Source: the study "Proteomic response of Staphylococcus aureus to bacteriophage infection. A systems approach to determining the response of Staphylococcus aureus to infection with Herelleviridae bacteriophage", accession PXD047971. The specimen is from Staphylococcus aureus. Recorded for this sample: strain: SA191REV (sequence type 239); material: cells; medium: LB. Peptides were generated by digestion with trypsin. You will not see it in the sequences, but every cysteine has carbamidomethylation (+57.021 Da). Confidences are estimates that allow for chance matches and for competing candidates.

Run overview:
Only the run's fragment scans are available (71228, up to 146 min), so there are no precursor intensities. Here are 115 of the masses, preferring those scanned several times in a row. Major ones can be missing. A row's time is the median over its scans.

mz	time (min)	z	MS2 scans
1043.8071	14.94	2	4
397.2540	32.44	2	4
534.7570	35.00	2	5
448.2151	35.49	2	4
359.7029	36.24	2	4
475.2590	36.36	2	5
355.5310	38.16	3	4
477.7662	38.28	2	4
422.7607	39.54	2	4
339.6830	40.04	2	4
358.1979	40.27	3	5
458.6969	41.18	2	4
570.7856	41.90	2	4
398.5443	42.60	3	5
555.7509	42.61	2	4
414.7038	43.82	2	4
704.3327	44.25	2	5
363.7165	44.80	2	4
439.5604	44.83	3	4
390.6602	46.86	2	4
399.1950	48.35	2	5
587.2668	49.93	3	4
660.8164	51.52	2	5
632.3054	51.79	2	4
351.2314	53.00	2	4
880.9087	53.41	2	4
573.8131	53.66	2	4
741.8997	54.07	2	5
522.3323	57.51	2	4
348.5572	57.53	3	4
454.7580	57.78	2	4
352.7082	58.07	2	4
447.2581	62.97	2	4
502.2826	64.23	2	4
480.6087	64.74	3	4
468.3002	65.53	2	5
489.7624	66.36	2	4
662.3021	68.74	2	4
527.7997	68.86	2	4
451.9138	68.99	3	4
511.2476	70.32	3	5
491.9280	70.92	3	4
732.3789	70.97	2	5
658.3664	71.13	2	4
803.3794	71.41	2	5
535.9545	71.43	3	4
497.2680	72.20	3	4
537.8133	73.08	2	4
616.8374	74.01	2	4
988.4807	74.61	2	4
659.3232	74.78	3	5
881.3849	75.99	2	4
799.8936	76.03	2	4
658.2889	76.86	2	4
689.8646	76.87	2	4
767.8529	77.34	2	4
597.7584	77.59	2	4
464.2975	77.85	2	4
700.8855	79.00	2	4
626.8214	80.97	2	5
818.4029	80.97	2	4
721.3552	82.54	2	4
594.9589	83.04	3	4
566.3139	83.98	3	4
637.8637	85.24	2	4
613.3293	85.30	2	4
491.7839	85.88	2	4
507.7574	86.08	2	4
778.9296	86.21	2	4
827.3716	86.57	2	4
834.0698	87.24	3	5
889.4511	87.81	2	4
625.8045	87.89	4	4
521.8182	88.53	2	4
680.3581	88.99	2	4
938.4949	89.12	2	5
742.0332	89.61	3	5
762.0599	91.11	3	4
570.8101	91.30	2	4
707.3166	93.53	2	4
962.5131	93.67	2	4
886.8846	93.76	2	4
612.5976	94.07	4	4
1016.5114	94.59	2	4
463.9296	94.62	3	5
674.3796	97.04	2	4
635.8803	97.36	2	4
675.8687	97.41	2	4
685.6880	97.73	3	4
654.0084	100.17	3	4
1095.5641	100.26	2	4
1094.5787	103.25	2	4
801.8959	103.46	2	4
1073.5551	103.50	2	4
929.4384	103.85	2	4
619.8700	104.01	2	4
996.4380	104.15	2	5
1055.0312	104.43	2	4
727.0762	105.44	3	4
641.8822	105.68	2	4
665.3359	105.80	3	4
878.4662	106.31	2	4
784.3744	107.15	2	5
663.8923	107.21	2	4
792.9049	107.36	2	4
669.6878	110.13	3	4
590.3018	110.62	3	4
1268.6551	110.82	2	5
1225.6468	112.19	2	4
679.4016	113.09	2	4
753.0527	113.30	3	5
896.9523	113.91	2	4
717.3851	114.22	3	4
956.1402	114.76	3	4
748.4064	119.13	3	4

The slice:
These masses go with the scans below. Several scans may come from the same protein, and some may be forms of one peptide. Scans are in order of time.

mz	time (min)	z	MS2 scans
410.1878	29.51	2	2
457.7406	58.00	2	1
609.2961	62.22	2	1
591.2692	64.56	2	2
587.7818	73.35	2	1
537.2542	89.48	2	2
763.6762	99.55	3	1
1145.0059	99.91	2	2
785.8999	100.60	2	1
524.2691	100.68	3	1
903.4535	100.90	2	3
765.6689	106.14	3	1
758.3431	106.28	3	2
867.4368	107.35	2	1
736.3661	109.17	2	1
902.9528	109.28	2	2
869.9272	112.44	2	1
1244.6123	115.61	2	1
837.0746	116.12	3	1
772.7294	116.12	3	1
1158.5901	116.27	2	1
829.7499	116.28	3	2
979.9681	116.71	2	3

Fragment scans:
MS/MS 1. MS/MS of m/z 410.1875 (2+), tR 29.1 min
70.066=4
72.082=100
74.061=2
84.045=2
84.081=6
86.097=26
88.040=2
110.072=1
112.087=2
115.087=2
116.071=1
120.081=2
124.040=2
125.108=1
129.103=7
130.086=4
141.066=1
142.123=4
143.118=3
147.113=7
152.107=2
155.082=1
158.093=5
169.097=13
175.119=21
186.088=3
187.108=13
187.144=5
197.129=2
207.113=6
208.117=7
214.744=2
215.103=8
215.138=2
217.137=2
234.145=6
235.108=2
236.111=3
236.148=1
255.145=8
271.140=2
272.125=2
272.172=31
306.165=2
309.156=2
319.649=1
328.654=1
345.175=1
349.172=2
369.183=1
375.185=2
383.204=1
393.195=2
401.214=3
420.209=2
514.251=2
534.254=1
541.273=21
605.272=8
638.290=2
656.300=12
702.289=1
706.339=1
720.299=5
Peptide call: VDGM(+15.99)EPR, confident
Protein: Elongation factor G (fusA, P68790)
Fragment matches: 70.066 is immonium P; 72.082 is immonium V; 84.045 is immonium E-H2O; 88.040 is immonium D; 112.087 is immonium R-NH3; 158.093 is y(1)-NH3; 175.119 is y(1); 187.108 is a(2); 215.103 is b(2); 255.145 is y(2)-NH3; 272.125 is b(3); 272.172 is y(2); 383.204 is y(3)-H2O; 401.214 is y(3); 541.273 is y(5)-CH4SO; 605.272 is y(5); 656.300 is y(6)-CH4SO; 702.289 is y(6)-H2O; 720.299 is y(6)

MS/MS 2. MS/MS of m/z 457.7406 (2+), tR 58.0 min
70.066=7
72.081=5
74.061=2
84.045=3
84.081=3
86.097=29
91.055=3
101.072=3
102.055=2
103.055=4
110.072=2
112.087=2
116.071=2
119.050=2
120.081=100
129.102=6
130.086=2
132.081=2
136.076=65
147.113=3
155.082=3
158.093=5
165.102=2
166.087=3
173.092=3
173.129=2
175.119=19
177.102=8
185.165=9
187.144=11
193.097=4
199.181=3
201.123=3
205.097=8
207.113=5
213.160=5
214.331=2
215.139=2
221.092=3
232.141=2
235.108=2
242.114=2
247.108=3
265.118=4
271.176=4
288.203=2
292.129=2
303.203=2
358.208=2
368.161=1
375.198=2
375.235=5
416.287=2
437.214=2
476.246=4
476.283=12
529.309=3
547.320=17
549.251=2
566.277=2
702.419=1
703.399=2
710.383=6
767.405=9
Peptide call: FGYATSLR, confident
Protein: Elongation factor G (fusA, P68790)
Fragment matches: 74.061 is immonium T; 86.097 is immonium L/I; 112.087 is immonium R-NH3; 120.081 is immonium F; 136.076 is immonium Y; 155.082 is AT-H2O internal; 158.093 is y(1)-NH3; 173.092 is AT internal; 173.129 is SL-CO internal; 175.119 is y(1); 177.102 is a(2); 193.097 is GY-CO internal; 201.123 is SL internal; 205.097 is b(2); 207.113 is YA-CO internal; 221.092 is GY internal; 235.108 is YA internal; 271.176 is y(2)-NH3; 288.203 is y(2); 292.129 is GYA internal; 358.208 is y(3)-NH3; 368.161 is b(3); 375.198 is y(7)-H2O++; 375.235 is y(3); 476.283 is y(4); 529.309 is y(5)-H2O; 547.320 is y(5); 710.383 is y(6); 767.405 is y(7)

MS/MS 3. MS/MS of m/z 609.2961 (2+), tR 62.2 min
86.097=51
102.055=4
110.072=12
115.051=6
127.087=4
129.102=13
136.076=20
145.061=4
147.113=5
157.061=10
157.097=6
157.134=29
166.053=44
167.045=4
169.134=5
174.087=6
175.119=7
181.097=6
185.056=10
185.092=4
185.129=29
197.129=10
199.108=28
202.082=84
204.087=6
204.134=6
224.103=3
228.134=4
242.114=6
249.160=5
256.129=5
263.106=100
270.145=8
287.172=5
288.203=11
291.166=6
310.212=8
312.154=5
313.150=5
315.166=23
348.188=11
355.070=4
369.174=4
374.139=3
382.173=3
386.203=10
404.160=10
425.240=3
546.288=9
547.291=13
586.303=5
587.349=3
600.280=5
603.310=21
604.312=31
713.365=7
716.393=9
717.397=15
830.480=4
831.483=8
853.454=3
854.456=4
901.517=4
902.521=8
Peptide call: KCDPVILEPM(+15.99), confident
Protein: Elongation factor G (fusA, P68790)
Fragment matches: 86.097 is immonium L/I; 102.055 is immonium E; 166.053 is y(1); 199.108 is y(2)-CH4SO; 263.106 is y(2); 310.212 is PVI internal; 312.154 is DPV internal; 374.139 is y(3)-H2O; 404.160 is b(3); 425.240 is DPVI internal; 600.280 is b(5); 713.365 is b(6)

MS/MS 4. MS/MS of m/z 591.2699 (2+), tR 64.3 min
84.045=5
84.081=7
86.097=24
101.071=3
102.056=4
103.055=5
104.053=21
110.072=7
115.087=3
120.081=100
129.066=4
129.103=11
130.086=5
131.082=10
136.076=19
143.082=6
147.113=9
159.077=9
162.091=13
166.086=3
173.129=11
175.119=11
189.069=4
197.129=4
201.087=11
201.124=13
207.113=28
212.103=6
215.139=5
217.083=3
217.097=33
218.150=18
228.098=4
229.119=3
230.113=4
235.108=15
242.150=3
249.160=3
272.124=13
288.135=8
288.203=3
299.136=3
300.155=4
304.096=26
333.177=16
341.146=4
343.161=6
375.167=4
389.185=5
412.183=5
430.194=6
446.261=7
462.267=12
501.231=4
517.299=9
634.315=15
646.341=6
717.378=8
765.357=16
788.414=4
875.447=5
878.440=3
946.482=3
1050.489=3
Peptide call: MGDIMGDVTSR, confident
Protein: Elongation factor G (fusA, P68790)
Fragment matches: 86.097 is immonium L/I; 104.053 is immonium M; 175.119 is y(1); 189.069 is b(2); 272.124 is GDV internal; 304.096 is b(3); 462.267 is y(4); 634.315 is y(6); 765.357 is y(7); 878.440 is y(8); 1050.489 is y(10)

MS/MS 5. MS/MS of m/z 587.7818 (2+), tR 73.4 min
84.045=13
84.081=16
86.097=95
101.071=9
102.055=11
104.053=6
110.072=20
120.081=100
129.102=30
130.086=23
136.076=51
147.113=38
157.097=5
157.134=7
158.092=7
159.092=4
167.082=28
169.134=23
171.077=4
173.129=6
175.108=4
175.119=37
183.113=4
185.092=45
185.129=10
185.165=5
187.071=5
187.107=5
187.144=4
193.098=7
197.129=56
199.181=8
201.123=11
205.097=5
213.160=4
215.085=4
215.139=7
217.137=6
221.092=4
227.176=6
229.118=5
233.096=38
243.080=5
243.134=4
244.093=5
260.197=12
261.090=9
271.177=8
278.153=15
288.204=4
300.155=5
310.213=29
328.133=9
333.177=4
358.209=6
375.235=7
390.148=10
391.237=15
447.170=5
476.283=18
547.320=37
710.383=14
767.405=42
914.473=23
Relative to scan 2, the neutral mass is about 260.08 Da heavier. The peaks in common include scan 2's y(1), y(2), y(3), y(4), y(5), y(6) and y(7).
Peptide call: EMFGYATSLR, confident
Protein: Elongation factor G (fusA, P68790)
Fragment matches: 84.045 is immonium E-H2O; 86.097 is immonium L/I; 102.055 is a(1); 104.053 is immonium M; 120.081 is immonium F; 136.076 is immonium Y; 158.092 is y(1)-NH3; 173.129 is SL-CO internal; 175.119 is y(1); 183.113 is SL-H2O internal; 193.098 is GY-CO internal; 201.123 is SL internal; 205.097 is FG internal; 221.092 is GY internal; 233.096 is a(2); 243.080 is b(2)-H2O; 261.090 is b(2); 271.177 is y(2)-NH3; 288.204 is y(2); 358.209 is y(3)-NH3; 375.235 is y(3); 390.148 is b(3)-H2O; 447.170 is b(4)-H2O; 476.283 is y(4); 547.320 is y(5); 710.383 is y(6); 767.405 is y(7); 914.473 is y(8)

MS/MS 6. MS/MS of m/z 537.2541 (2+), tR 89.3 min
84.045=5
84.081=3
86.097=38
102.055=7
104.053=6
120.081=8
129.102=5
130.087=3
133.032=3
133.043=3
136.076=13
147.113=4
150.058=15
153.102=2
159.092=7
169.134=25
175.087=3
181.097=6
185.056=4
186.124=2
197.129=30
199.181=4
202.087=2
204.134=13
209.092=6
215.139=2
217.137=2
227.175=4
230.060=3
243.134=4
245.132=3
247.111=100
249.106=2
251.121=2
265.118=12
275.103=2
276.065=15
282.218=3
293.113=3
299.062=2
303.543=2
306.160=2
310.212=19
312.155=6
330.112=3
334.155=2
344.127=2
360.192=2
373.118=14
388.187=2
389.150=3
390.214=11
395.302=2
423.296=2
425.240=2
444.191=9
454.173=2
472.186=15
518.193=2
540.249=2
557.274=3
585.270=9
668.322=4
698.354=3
Peptide call: CDPVILEPM, confident
Protein: Elongation factor G (fusA, P68790)
Fragment matches: 84.045 is immonium E-H2O; 86.097 is immonium L/I; 102.055 is immonium E; 104.053 is immonium M; 133.043 is a(1); 150.058 is y(1); 169.134 is PV-CO internal; 197.129 is PV internal; 199.181 is IL-CO internal; 215.139 is LE-CO internal; 227.175 is IL internal; 243.134 is LE internal; 247.111 is y(2); 276.065 is b(2); 310.212 is PVI internal; 312.155 is DPV internal; 373.118 is b(3); 423.296 is PVIL internal; 425.240 is DPVI internal; 444.191 is a(4); 454.173 is b(4)-H2O; 472.186 is b(4); 557.274 is a(5); 585.270 is b(5); 698.354 is b(6)

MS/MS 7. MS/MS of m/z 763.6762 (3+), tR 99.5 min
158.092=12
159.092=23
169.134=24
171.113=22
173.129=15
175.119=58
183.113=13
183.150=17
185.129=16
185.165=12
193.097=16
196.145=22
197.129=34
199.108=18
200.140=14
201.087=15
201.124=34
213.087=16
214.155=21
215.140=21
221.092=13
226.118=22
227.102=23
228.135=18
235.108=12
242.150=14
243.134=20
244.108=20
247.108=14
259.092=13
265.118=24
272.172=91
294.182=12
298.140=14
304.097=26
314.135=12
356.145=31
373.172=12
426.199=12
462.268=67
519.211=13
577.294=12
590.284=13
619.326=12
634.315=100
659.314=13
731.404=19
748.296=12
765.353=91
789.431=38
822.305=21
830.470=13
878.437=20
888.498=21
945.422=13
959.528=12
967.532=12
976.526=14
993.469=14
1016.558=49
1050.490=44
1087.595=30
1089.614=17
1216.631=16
Relative to scan 4, this peptide measures about 1107.48 Da heavier. The peaks in common include scan 4's y(1), y(4), y(6), y(7), y(8) and y(10).
Peptide call: VTIEM(+15.99)PEEYMGDIMGDVTSR, confident
Protein: Elongation factor G (fusA, P68790)
Fragment matches: 158.092 is y(1)-NH3; 173.129 is a(2); 175.119 is y(1); 183.113 is b(2)-H2O; 201.124 is b(2); 304.097 is MGD internal; 356.145 is PEE internal; 373.172 is GDVT internal; 462.268 is y(4); 519.211 is PEEY internal; 577.294 is y(5); 590.284 is b(5); 634.315 is y(6); 765.353 is y(7); 878.437 is y(8); 945.422 is b(8); 993.469 is y(9); 1050.490 is y(10)

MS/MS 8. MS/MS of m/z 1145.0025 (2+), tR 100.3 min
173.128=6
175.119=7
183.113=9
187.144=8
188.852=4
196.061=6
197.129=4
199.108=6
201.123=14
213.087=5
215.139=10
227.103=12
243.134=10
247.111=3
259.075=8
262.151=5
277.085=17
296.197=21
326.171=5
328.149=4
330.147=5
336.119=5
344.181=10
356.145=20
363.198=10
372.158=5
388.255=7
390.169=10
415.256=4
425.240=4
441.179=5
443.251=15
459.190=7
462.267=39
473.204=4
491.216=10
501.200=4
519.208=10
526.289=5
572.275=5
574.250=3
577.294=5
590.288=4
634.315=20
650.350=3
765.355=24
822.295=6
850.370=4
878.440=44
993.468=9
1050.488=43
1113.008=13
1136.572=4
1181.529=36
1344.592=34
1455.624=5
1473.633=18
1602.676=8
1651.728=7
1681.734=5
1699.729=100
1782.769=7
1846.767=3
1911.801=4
Same neutral mass as scan 7, in a different charge state. The peaks in common include that scan's y(1), y(4), y(5), y(6), y(7), y(8), y(9) and y(10).
Peptide call: VTIEM(+15.99)PEEYMGDIMGDVTSR, confident
Protein: Elongation factor G (fusA, P68790)
Fragment matches: 173.128 is a(2); 175.119 is y(1); 183.113 is b(2)-H2O; 187.144 is TI-CO internal; 197.129 is TI-H2O internal; 199.108 is PE-CO internal; 201.123 is b(2); 215.139 is TI internal; 227.103 is PE internal; 243.134 is IE internal; 259.075 is EM(+15.99)-H2O internal; 262.151 is y(2); 277.085 is EM(+15.99) internal; 296.197 is b(3)-H2O; 326.171 is TIE-H2O internal; 344.181 is TIE internal; 356.145 is PEE internal; 363.198 is y(3); 372.158 is IEM(+15.99)-H2O internal; 390.169 is IEM(+15.99) internal; 415.256 is a(4); 425.240 is b(4)-H2O; 443.251 is b(4); 462.267 is y(4); 491.216 is TIEM(+15.99) internal; 519.208 is PEEY internal; 526.289 is b(5)-CH4SO; 572.275 is b(5)-H2O; 577.294 is y(5); 590.288 is b(5); 634.315 is y(6); 765.355 is y(7); 850.370 is y(15)++; 878.440 is y(8); 993.468 is y(9); 1050.488 is y(10); 1113.008 is p-CH4SO++; 1181.529 is y(11); 1344.592 is y(12); 1455.624 is y(13)-H2O; 1473.633 is y(13); 1602.676 is y(14); 1681.734 is y(15)-H2O; 1699.729 is y(15); 1782.769 is y(16)-CH4SO; 1846.767 is y(16); 1911.801 is y(17)-CH4SO

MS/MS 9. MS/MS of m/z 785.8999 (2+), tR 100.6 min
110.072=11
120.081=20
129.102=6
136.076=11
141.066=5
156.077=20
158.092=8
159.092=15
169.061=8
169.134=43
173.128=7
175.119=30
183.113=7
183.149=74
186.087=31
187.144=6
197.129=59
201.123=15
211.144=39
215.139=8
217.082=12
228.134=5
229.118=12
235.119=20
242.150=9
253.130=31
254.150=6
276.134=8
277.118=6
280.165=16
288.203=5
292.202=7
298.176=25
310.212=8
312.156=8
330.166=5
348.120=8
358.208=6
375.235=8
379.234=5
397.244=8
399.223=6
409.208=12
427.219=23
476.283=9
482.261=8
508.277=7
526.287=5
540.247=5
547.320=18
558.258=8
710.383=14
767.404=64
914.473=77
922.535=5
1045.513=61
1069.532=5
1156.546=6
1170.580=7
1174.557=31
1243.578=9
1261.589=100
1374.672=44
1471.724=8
Compared with scan 5, this peptide measures about 396.24 Da heavier. Shared peaks include that scan's y(1), y(2), y(3), y(4), y(5), y(6), y(7) and y(8).
Peptide call: VPLSEMFGYATSLR, confident
Protein: Elongation factor G (fusA, P68790)
Fragment matches: 120.081 is immonium F; 136.076 is immonium Y; 158.092 is y(1)-NH3; 169.134 is a(2); 173.128 is LS-CO internal; 175.119 is y(1); 183.113 is LS-H2O internal; 183.149 is PL-CO internal; 197.129 is b(2); 201.123 is LS internal; 211.144 is PL internal; 217.082 is SE internal; 280.165 is PLS-H2O internal; 288.203 is y(2); 292.202 is b(3)-H2O; 298.176 is PLS internal; 310.212 is b(3); 312.156 is LSE-H2O internal; 330.166 is LSE internal; 348.120 is SEM internal; 358.208 is y(3)-NH3; 375.235 is y(3); 379.234 is b(4)-H2O; 397.244 is b(4); 427.219 is PLSE internal; 476.283 is y(4); 508.277 is b(5)-H2O; 526.287 is b(5); 547.320 is y(5); 558.258 is PLSEM internal; 710.383 is y(6); 767.404 is y(7); 914.473 is y(8); 1045.513 is y(9); 1156.546 is y(10)-H2O; 1174.557 is y(10); 1243.578 is y(11)-H2O; 1261.589 is y(11); 1374.672 is y(12); 1471.724 is y(13)

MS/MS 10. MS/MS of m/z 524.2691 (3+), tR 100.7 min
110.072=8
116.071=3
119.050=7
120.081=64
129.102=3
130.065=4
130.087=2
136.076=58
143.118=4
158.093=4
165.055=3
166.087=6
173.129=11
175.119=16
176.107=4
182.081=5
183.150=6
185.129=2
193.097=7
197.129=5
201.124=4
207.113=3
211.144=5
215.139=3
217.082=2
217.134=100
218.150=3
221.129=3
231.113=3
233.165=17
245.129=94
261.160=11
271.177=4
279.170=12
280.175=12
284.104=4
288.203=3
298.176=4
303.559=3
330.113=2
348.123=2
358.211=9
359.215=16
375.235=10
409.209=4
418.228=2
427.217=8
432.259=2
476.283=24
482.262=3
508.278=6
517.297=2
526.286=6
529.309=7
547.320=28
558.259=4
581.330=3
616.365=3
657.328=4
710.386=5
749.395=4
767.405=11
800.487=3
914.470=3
The same neutral mass as scan 9, at another charge and at about the same time. Shared peaks include scan 9's y(1), y(2), y(3), y(4), y(5), y(6), y(7) and y(8).
Peptide call: VPLSEMFGYATSLR, confident
Protein: Elongation factor G (fusA, P68790)
Fragment matches: 120.081 is immonium F; 136.076 is immonium Y; 158.093 is y(1)-NH3; 175.119 is y(1); 197.129 is b(2); 271.177 is y(2)-NH3; 288.203 is y(2); 298.176 is PLS internal; 330.113 is SEM-H2O internal; 348.123 is SEM internal; 358.211 is y(3)-NH3; 375.235 is y(3); 427.217 is PLSE internal; 476.283 is y(4); 508.278 is b(5)-H2O; 526.286 is b(5); 529.309 is y(5)-H2O; 547.320 is y(5); 558.259 is PLSEM internal; 657.328 is b(6); 710.386 is y(6); 749.395 is y(7)-H2O; 767.405 is y(7); 914.470 is y(8)

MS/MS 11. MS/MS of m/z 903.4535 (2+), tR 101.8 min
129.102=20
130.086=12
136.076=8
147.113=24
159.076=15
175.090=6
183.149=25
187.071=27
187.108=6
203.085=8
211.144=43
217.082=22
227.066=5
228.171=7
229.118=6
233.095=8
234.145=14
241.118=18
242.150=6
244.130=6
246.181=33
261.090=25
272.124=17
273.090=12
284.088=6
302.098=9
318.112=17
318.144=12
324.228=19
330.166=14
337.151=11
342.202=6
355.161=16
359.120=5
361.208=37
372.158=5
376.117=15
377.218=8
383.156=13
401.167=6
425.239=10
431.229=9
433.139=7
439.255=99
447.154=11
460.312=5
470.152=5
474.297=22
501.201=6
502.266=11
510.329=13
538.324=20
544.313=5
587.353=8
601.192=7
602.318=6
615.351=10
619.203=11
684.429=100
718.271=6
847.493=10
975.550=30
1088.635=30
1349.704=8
Peptide call: DAMEN(+0.98)GVLAGYPLIDVK, confident
Protein: Elongation factor G (fusA, P68790)
Fragment matches: 129.102 is y(1)-H2O; 130.086 is y(1)-NH3; 136.076 is immonium Y; 147.113 is y(1); 159.076 is a(2); 187.071 is b(2); 228.171 is y(2)-H2O; 242.150 is LAG internal; 246.181 is y(2); 272.124 is N(+0.98)GV internal; 284.088 is EN(+0.98)G-H2O internal; 302.098 is EN(+0.98)G internal; 318.112 is b(3); 318.144 is GYP internal; 324.228 is PLI internal; 342.202 is LID internal; 361.208 is y(3); 376.117 is MEN(+0.98) internal; 401.167 is EN(+0.98)GV internal; 431.229 is GYPL internal; 433.139 is MEN(+0.98)G internal; 439.255 is PLID internal; 447.154 is b(4); 474.297 is y(4); 538.324 is PLIDV internal; 601.192 is b(6)-H2O; 619.203 is b(6); 684.429 is y(6); 718.271 is b(7); 847.493 is y(7); 975.550 is y(9); 1088.635 is y(10)

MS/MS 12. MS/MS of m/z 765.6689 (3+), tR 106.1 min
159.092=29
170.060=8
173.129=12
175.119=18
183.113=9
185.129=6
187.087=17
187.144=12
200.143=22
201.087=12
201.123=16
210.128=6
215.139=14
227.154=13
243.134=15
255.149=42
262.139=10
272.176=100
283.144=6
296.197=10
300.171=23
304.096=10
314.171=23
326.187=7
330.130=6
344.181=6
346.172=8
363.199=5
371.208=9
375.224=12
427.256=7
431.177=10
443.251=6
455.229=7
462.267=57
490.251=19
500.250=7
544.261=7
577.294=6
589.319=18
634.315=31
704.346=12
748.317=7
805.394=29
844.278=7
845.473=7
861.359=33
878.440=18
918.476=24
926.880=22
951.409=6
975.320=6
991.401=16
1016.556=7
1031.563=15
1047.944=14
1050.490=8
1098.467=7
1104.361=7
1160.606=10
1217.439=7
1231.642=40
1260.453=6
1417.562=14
Compared with scan 7, the neutral mass is about 5.98 Da heavier. Recurring here: that scan's b(2), y(1), y(4), y(5), y(6), y(8) and y(10). Moved by the same mass: that scan's b(8) to 951.409.
Peptide call: VTIEMPEEYMGDIMGDVTSR and a sodium ion in place of a proton (+21.982 Da), position not fixed by the fragments, probable
Protein: Elongation factor G (fusA, P68790)
Fragment matches: 173.129 is a(2); 175.119 is y(1); 183.113 is b(2)-H2O; 201.123 is b(2); 296.197 is b(3)-H2O; 304.096 is MGD internal; 344.181 is TIE internal; 346.172 is y(3)-NH3; 363.199 is y(3); 443.251 is b(4); 462.267 is y(4); 577.294 is y(5); 634.315 is y(6); 748.317 is y(13)++; 861.359 is y(15)++; 878.440 is y(8); 926.880 is y(16)++; 951.409 is b(8); 991.401 is y(17)++; 1047.944 is y(18)++; 1050.490 is y(10); 1098.467 is y(19)++; 1417.562 is b(12)

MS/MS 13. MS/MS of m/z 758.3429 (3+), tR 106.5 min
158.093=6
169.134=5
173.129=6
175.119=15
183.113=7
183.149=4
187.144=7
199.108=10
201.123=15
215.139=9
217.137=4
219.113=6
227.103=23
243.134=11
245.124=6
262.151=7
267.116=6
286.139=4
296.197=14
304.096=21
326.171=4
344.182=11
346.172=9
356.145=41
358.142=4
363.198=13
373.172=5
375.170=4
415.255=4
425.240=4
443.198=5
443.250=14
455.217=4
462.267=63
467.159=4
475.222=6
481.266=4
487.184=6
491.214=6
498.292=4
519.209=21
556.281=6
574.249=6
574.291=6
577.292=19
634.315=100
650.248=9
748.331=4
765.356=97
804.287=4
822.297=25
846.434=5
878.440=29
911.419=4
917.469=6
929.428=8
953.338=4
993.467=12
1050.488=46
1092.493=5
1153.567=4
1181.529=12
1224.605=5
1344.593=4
Compared with scan 8, the neutral mass is about 15.98 Da lighter. Shared peaks include that scan's y(5), y(6), y(7), y(8), y(9), y(10), y(11) and y(12). Moved by the same mass: scan 8's b(5) to 574.291.
Peptide call: VTIEMPEEYMGDIMGDVTSR, confident
Protein: Elongation factor G (fusA, P68790)
Fragment matches: 158.093 is y(1)-NH3; 173.129 is a(2); 175.119 is y(1); 183.113 is b(2)-H2O; 187.144 is TI-CO internal; 199.108 is PE-CO internal; 201.123 is b(2); 215.139 is TI internal; 227.103 is PE internal; 243.134 is IE internal; 245.124 is y(2)-NH3; 262.151 is y(2); 286.139 is GDI internal; 296.197 is b(3)-H2O; 304.096 is MGD internal; 326.171 is TIE-H2O internal; 344.182 is TIE internal; 346.172 is y(3)-NH3; 356.145 is PEE internal; 358.142 is EMP internal; 363.198 is y(3); 373.172 is GDVT internal; 415.255 is a(4); 425.240 is b(4)-H2O; 443.250 is b(4); 462.267 is y(4); 467.159 is YMGD internal; 475.222 is TIEM internal; 487.184 is EMPE internal; 519.209 is PEEY internal; 556.281 is b(5)-H2O; 574.291 is b(5); 577.292 is y(5); 634.315 is y(6); 650.248 is PEEYM internal; 748.331 is y(7)-NH3; 765.356 is y(7); 878.440 is y(8); 911.419 is b(8)-H2O; 929.428 is b(8); 993.467 is y(9); 1050.488 is y(10); 1092.493 is b(9); 1181.529 is y(11); 1344.593 is y(12)

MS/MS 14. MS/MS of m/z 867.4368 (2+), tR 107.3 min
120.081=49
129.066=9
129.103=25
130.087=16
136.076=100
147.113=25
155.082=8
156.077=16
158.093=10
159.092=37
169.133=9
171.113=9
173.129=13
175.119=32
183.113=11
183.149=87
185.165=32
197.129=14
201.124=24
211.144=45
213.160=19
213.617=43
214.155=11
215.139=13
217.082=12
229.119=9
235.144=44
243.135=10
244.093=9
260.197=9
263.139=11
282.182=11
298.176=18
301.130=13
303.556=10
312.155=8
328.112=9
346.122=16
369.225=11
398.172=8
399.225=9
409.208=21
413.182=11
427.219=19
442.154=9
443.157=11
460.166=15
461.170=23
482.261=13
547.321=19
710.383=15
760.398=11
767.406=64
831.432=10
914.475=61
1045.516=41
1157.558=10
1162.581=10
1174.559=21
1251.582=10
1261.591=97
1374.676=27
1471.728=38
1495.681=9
Against scan 10, this peptide measures about 163.07 Da heavier. Recurring here: scan 10's y(1), y(5), y(6), y(7) and y(8).
Peptide call: YVPLSEMFGYATSLR, confident
Protein: Elongation factor G (fusA, P68790)
Fragment matches: 120.081 is immonium F; 136.076 is immonium Y; 158.093 is y(1)-NH3; 169.133 is VP-CO internal; 173.129 is LS-CO internal; 175.119 is y(1); 183.113 is LS-H2O internal; 183.149 is PL-CO internal; 197.129 is VP internal; 201.124 is LS internal; 211.144 is PL internal; 217.082 is SE internal; 235.144 is a(2); 263.139 is b(2); 298.176 is PLS internal; 427.219 is PLSE internal; 547.321 is y(5); 710.383 is y(6); 767.406 is y(7); 914.475 is y(8); 1045.516 is y(9); 1174.559 is y(10); 1261.591 is y(11); 1374.676 is y(12); 1471.728 is y(13)

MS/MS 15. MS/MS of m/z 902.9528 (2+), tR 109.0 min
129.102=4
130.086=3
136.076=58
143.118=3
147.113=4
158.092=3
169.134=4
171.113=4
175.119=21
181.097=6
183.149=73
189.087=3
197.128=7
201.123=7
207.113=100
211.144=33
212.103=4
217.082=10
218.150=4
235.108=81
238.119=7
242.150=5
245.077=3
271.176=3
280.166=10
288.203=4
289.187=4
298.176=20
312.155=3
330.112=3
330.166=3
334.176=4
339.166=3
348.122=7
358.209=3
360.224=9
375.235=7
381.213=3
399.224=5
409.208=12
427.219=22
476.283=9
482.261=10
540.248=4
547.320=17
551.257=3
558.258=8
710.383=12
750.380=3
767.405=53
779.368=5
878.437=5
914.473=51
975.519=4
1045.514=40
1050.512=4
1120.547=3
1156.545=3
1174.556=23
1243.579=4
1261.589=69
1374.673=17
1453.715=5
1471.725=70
Against scan 14, this peptide measures about 71.03 Da heavier. The peaks in common include scan 14's y(6), y(7), y(8), y(9), y(10), y(11), y(12) and y(13). Moved by the same mass: that scan's b(2) to 334.176 (b(3) here).
Peptide call: AYVPLSEMFGYATSLR, confident
Protein: Elongation factor G (fusA, P68790)
Fragment matches: 136.076 is immonium Y; 158.092 is y(1)-NH3; 169.134 is VP-CO internal; 175.119 is y(1); 183.149 is PL-CO internal; 189.087 is TS internal; 197.128 is VP internal; 201.123 is LS internal; 207.113 is a(2); 211.144 is PL internal; 217.082 is SE internal; 235.108 is b(2); 271.176 is y(2)-NH3; 280.166 is PLS-H2O internal; 288.203 is y(2); 298.176 is PLS internal; 312.155 is LSE-H2O internal; 330.112 is SEM-H2O internal; 330.166 is LSE internal; 334.176 is b(3); 348.122 is SEM internal; 358.209 is y(3)-NH3; 375.235 is y(3); 427.219 is PLSE internal; 476.283 is y(4); 547.320 is y(5); 558.258 is PLSEM internal; 710.383 is y(6); 750.380 is y(7)-NH3; 767.405 is y(7); 914.473 is y(8); 1045.514 is y(9); 1156.545 is y(10)-H2O; 1174.556 is y(10); 1243.579 is y(11)-H2O; 1261.589 is y(11); 1374.673 is y(12); 1453.715 is y(13)-H2O; 1471.725 is y(13)

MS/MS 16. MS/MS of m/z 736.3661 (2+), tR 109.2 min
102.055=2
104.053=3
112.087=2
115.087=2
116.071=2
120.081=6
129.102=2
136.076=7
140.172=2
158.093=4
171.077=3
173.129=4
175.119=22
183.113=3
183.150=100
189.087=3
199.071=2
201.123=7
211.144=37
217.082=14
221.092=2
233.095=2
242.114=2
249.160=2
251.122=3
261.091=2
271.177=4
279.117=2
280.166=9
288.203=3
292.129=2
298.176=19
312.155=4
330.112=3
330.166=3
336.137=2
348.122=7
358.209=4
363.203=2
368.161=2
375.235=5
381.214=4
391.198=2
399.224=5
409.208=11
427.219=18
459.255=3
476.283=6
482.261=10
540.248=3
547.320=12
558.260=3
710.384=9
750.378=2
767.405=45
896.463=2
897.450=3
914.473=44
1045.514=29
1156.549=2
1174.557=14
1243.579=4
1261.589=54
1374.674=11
Relative to scan 9, this peptide measures about 99.07 Da lighter. Recurring here: that scan's y(5), y(6), y(7), y(8), y(9), y(10), y(11) and y(12). Shifted by that mass: scan 9's b(3) to 211.144 (b(2) here), b(4) to 298.176 (b(3) here), b(5) to 427.219 (b(4) here).
Peptide call: PLSEMFGYATSLR, confident
Protein: Elongation factor G (fusA, P68790)
Fragment matches: 102.055 is immonium E; 104.053 is immonium M; 112.087 is immonium R-NH3; 120.081 is immonium F; 136.076 is immonium Y; 158.093 is y(1)-NH3; 171.077 is TS-H2O internal; 173.129 is LS-CO internal; 175.119 is y(1); 183.113 is LS-H2O internal; 183.150 is a(2); 189.087 is TS internal; 199.071 is SE-H2O internal; 201.123 is LS internal; 211.144 is b(2); 217.082 is SE internal; 221.092 is GY internal; 233.095 is EM-CO internal; 251.122 is MF-CO internal; 261.091 is EM internal; 271.177 is y(2)-NH3; 279.117 is MF internal; 280.166 is b(3)-H2O; 288.203 is y(2); 292.129 is GYA internal; 298.176 is b(3); 312.155 is LSE-H2O internal; 330.112 is SEM-H2O internal; 330.166 is LSE internal; 336.137 is MFG internal; 348.122 is SEM internal; 358.209 is y(3)-NH3; 368.161 is FGY internal; 375.235 is y(3); 399.224 is a(4); 409.208 is b(4)-H2O; 427.219 is b(4); 459.255 is y(4)-NH3; 476.283 is y(4); 540.248 is b(5)-H2O; 547.320 is y(5); 558.260 is b(5); 710.384 is y(6); 750.378 is y(7)-NH3; 767.405 is y(7); 896.463 is y(8)-H2O; 897.450 is y(8)-NH3; 914.473 is y(8); 1045.514 is y(9); 1156.549 is y(10)-H2O; 1174.557 is y(10); 1243.579 is y(11)-H2O; 1261.589 is y(11); 1374.674 is y(12)

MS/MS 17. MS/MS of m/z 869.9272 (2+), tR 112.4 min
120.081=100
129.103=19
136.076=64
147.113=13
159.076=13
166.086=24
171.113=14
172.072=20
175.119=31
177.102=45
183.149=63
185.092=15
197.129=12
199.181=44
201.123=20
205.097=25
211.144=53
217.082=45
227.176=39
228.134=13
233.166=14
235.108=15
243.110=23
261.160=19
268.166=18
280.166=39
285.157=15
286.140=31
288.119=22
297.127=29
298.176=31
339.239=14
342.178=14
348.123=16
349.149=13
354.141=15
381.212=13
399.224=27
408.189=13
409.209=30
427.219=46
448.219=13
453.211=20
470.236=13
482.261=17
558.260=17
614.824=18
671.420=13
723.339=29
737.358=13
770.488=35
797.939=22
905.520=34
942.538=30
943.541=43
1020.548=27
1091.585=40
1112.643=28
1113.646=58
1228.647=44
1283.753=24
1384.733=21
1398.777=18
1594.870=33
Peptide call: GNAQVVNAYVPLSEMF, likely
Protein: Elongation factor G (fusA, P68790), if the peptide is right
Fragment matches: 120.081 is immonium F; 136.076 is immonium Y; 166.086 is y(1); 172.072 is b(2); 243.110 is b(3); 280.166 is PLS-H2O internal; 285.157 is VNA internal; 297.127 is y(2); 298.176 is PLS internal; 348.123 is SEM internal; 349.149 is NAY internal; 354.141 is b(4)-NH3; 427.219 is PLSE internal; 448.219 is VNAY internal; 453.211 is b(5)-NH3; 470.236 is b(5); 558.260 is PLSEM internal; 723.339 is y(6); 737.358 is b(8)-NH3

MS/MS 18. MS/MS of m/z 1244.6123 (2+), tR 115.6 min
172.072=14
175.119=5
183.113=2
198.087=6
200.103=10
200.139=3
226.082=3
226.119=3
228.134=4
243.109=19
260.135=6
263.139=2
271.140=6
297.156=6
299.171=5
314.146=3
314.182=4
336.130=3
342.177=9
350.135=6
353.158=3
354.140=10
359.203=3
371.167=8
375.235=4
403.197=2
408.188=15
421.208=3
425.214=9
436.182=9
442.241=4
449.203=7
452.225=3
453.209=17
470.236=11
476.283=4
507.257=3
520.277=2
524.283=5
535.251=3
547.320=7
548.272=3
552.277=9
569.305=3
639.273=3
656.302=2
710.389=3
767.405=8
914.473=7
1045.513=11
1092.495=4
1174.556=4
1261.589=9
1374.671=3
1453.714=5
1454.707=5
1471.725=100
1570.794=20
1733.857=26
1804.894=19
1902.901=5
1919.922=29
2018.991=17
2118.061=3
Compared with scan 15, this peptide measures about 683.32 Da heavier. Recurring here: that scan's y(6), y(7), y(8), y(9), y(10), y(11), y(12) and y(13).
Peptide call: GNAQVVN(+0.98)AYVPLSEMFGYATSLR, confident
Protein: Elongation factor G (fusA, P68790)
Fragment matches: 172.072 is b(2); 175.119 is y(1); 200.103 is AQ internal; 200.139 is QV-CO internal; 226.082 is b(3)-NH3; 228.134 is QV internal; 243.109 is b(3); 263.139 is YV internal; 299.171 is AQV internal; 314.146 is NAQ internal; 350.135 is N(+0.98)AY internal; 353.158 is b(4)-H2O; 354.140 is b(4)-NH3; 371.167 is b(4); 375.235 is y(3); 442.241 is a(5); 449.203 is VN(+0.98)AY internal; 452.225 is b(5)-H2O; 453.209 is b(5)-NH3; 470.236 is b(5); 476.283 is y(4); 547.320 is y(5); 552.277 is b(6)-NH3; 569.305 is b(6); 710.389 is y(6); 767.405 is y(7); 914.473 is y(8); 1045.513 is y(9); 1174.556 is y(10); 1261.589 is y(11); 1374.671 is y(12); 1453.714 is y(13)-H2O; 1454.707 is y(13)-NH3; 1471.725 is y(13); 1570.794 is y(14); 1733.857 is y(15); 1804.894 is y(16); 1902.901 is y(17)-NH3; 1919.922 is y(17); 2018.991 is y(18); 2118.061 is y(19)

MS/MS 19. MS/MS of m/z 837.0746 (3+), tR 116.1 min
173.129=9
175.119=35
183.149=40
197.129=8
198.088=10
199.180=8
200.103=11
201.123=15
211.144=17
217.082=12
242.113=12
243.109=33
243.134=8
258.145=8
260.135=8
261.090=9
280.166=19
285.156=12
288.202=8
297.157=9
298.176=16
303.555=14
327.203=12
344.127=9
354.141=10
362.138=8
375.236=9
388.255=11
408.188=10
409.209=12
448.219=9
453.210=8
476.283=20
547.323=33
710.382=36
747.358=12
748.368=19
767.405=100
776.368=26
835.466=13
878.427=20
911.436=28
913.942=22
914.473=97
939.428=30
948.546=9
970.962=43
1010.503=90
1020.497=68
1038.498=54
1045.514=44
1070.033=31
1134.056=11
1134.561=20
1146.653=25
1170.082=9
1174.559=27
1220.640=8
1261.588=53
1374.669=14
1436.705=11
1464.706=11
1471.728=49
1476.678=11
Peptide call: none found

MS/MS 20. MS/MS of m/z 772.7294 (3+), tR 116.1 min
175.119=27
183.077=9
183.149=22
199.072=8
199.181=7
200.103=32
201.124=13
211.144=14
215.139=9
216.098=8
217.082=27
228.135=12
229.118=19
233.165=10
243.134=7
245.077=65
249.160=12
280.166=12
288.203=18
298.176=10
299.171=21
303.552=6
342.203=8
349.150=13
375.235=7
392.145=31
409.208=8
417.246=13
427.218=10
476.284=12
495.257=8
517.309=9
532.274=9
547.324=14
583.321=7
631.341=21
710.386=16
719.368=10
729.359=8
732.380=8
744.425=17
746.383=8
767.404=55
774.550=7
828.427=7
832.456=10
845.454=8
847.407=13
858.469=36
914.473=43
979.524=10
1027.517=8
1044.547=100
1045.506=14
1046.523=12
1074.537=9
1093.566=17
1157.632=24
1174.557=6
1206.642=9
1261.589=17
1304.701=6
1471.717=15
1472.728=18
Against scan 15, this peptide measures about 511.28 Da heavier. Shared peaks include that scan's y(5), y(6), y(7), y(8), y(9), y(10), y(11) and y(13). Shifted by that mass: scan 15's b(2) to 746.383 (b(7) here), b(3) to 845.454 (b(8) here).
Peptide call: AQVVNAYVPLSEMFGYATSLR, confident
Protein: Elongation factor G (fusA, P68790)
Fragment matches: 175.119 is y(1); 183.077 is b(2)-NH3; 200.103 is b(2); 280.166 is PLS-H2O internal; 288.203 is y(2); 298.176 is PLS internal; 299.171 is b(3); 349.150 is NAY internal; 375.235 is y(3); 427.218 is PLSE internal; 476.284 is y(4); 495.257 is b(5)-NH3; 547.324 is y(5); 583.321 is b(6); 710.386 is y(6); 729.359 is b(7)-NH3; 746.383 is b(7); 767.404 is y(7); 828.427 is b(8)-NH3; 845.454 is b(8); 914.473 is y(8); 1045.506 is y(9); 1174.557 is y(10); 1261.589 is y(11); 1471.717 is y(13); 1472.728 is y(13) 13C

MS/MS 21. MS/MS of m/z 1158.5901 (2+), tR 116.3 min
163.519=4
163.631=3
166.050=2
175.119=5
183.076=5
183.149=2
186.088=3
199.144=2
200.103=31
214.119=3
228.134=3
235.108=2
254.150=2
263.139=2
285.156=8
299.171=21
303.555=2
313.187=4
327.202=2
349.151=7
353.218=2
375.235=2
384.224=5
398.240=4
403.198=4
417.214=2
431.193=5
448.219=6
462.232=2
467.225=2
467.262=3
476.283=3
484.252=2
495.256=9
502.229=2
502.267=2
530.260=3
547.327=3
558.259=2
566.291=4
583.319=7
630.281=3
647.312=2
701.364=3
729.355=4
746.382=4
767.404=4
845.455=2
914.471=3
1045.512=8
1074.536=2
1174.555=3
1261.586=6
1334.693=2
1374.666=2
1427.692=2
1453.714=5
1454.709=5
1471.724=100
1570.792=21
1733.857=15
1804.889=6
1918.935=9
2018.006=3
The same neutral mass as scan 20, in a different charge state and at about the same time. Shared peaks include that scan's y(3), y(4), y(7), y(8), y(9), y(10), y(11) and y(13).
Peptide call: AQVVNAYVPLSEMFGYATSLR, confident
Protein: Elongation factor G (fusA, P68790)
Fragment matches: 175.119 is y(1); 183.076 is b(2)-NH3; 186.088 is NA internal; 199.144 is VV internal; 200.103 is b(2); 214.119 is VN internal; 228.134 is QV internal; 235.108 is AY internal; 263.139 is YV internal; 285.156 is VNA internal; 299.171 is b(3); 313.187 is VVN internal; 327.202 is QVV internal; 349.151 is NAY internal; 375.235 is y(3); 384.224 is VVNA internal; 398.240 is b(4); 448.219 is VNAY internal; 476.283 is y(4); 495.256 is b(5)-NH3; 558.259 is PLSEM internal; 566.291 is b(6)-NH3; 583.319 is b(6); 729.355 is b(7)-NH3; 746.382 is b(7); 767.404 is y(7); 845.455 is b(8); 914.471 is y(8); 1045.512 is y(9); 1174.555 is y(10); 1261.586 is y(11); 1374.666 is y(12); 1453.714 is y(13)-H2O; 1454.709 is y(13)-NH3; 1471.724 is y(13); 1570.792 is y(14); 1733.857 is y(15); 1804.889 is y(16); 1918.935 is y(17); 2018.006 is y(18)

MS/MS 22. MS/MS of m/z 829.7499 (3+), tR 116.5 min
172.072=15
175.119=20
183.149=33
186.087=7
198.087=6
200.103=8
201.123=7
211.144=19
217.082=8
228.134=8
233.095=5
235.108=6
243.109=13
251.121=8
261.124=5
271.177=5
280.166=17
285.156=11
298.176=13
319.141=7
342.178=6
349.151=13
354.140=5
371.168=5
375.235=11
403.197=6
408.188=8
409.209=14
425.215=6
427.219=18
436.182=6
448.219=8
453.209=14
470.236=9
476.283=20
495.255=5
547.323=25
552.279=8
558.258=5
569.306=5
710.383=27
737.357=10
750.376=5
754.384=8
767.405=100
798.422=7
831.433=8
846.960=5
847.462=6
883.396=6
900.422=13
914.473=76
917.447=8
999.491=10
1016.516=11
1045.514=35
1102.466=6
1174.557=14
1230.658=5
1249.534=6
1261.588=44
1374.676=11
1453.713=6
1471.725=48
Compared with scan 18, the neutral mass is about 0.98 Da lighter. Recurring here: that scan's y(6), y(7), y(8), y(9), y(10), y(11), y(12) and y(13).
Peptide call: GNAQVVNAYVPLSEMFGYATSLR, confident
Protein: Elongation factor G (fusA, P68790)
Fragment matches: 172.072 is b(2); 175.119 is y(1); 183.149 is PL-CO internal; 186.087 is NA internal; 200.103 is AQ internal; 201.123 is LS internal; 211.144 is PL internal; 217.082 is SE internal; 228.134 is QV internal; 235.108 is AY internal; 243.109 is b(3); 271.177 is y(2)-NH3; 280.166 is PLS-H2O internal; 285.156 is VNA internal; 298.176 is PLS internal; 349.151 is NAY internal; 354.140 is b(4)-NH3; 371.168 is b(4); 375.235 is y(3); 427.219 is PLSE internal; 448.219 is VNAY internal; 453.209 is b(5)-NH3; 470.236 is b(5); 476.283 is y(4); 547.323 is y(5); 552.279 is b(6)-NH3; 558.258 is PLSEM internal; 569.306 is b(6); 710.383 is y(6); 737.357 is b(8)-NH3; 750.376 is y(7)-NH3; 754.384 is b(8); 767.405 is y(7); 900.422 is b(9)-NH3; 914.473 is y(8); 917.447 is b(9); 999.491 is b(10)-NH3; 1016.516 is b(10); 1045.514 is y(9); 1174.557 is y(10); 1261.588 is y(11); 1374.676 is y(12); 1453.713 is y(13)-H2O; 1471.725 is y(13)

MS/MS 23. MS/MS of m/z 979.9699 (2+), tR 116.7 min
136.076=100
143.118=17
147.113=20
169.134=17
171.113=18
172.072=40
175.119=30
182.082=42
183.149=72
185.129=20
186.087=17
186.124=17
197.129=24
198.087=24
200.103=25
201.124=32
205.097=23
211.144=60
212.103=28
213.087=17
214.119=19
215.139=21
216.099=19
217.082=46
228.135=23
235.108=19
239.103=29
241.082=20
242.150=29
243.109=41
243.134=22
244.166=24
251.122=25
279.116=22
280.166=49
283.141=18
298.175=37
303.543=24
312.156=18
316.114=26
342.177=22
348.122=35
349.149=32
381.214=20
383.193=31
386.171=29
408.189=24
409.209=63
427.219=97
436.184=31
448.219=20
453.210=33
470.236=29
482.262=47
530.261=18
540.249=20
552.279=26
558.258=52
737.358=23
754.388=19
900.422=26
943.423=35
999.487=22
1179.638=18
Compared with scan 22, this peptide measures about 528.30 Da lighter. Shared peaks include that scan's b(2), b(3), b(5) and b(8). Shifted by that mass: scan 22's y(6) to 182.082 (y(1) here), y(7) to 239.103 (y(2) here), y(8) to 386.171 (y(3) here), y(13) to 943.423 (y(8) here).
Peptide call: GNAQVVNAYVPLSEMFGY, probable
Protein: Elongation factor G (fusA, P68790)
Fragment matches: 136.076 is immonium Y; 172.072 is b(2); 182.082 is y(1); 239.103 is y(2); 243.109 is b(3); 280.166 is PLS-H2O internal; 298.175 is PLS internal; 348.122 is SEM internal; 349.149 is NAY internal; 386.171 is y(3); 427.219 is PLSE internal; 448.219 is VNAY internal; 453.210 is b(5)-NH3; 470.236 is b(5); 552.279 is b(6)-NH3; 558.258 is PLSEM internal; 737.358 is b(8)-NH3; 754.388 is b(8); 900.422 is b(9)-NH3; 943.423 is y(8); 999.487 is b(10)-NH3

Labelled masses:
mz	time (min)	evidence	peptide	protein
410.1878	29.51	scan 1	VDGM(+15.99)EPR	fusA
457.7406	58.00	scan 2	FGYATSLR	fusA
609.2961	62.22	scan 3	KCDPVILEPM(+15.99)	fusA
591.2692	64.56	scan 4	MGDIMGDVTSR	fusA
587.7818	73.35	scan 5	EMFGYATSLR	fusA
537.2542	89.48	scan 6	CDPVILEPM	fusA
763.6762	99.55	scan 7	VTIEM(+15.99)PEEYMGDIMGDVTSR	fusA
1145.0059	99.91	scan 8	VTIEM(+15.99)PEEYMGDIMGDVTSR	fusA
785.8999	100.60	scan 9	VPLSEMFGYATSLR	fusA
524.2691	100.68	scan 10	VPLSEMFGYATSLR	fusA
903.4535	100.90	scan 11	DAMEN(+0.98)GVLAGYPLIDVK	fusA
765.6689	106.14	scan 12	VTIEMPEEYMGDIMGDVTSR, carrying a sodium ion in place of a proton (+21.982 Da) at an undetermined site	fusA
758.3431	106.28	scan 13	VTIEMPEEYMGDIMGDVTSR	fusA
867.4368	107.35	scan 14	YVPLSEMFGYATSLR	fusA
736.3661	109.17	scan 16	PLSEMFGYATSLR	fusA
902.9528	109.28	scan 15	AYVPLSEMFGYATSLR	fusA
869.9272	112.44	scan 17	GNAQVVNAYVPLSEMF (uncertain)	fusA, if the peptide is right
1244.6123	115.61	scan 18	GNAQVVN(+0.98)AYVPLSEMFGYATSLR	fusA
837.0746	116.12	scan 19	unknown	-
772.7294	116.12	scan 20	AQVVNAYVPLSEMFGYATSLR	fusA
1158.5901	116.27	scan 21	AQVVNAYVPLSEMFGYATSLR	fusA
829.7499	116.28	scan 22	GNAQVVNAYVPLSEMFGYATSLR	fusA
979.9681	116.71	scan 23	GNAQVVNAYVPLSEMFGY	fusA

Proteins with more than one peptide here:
- Scans 1, 2, 3, 4, 5, 6, 7, 8, 9, 10, 11, 12, 13, 14, 15, 16, 18, 20, 21, 22 and 23: 15 peptides of Elongation factor G (fusA, P68790). These scans cover residues 547-563, 595-604, 607-626 and 630-659 of its 693 residues. Scan 17 may belong here too.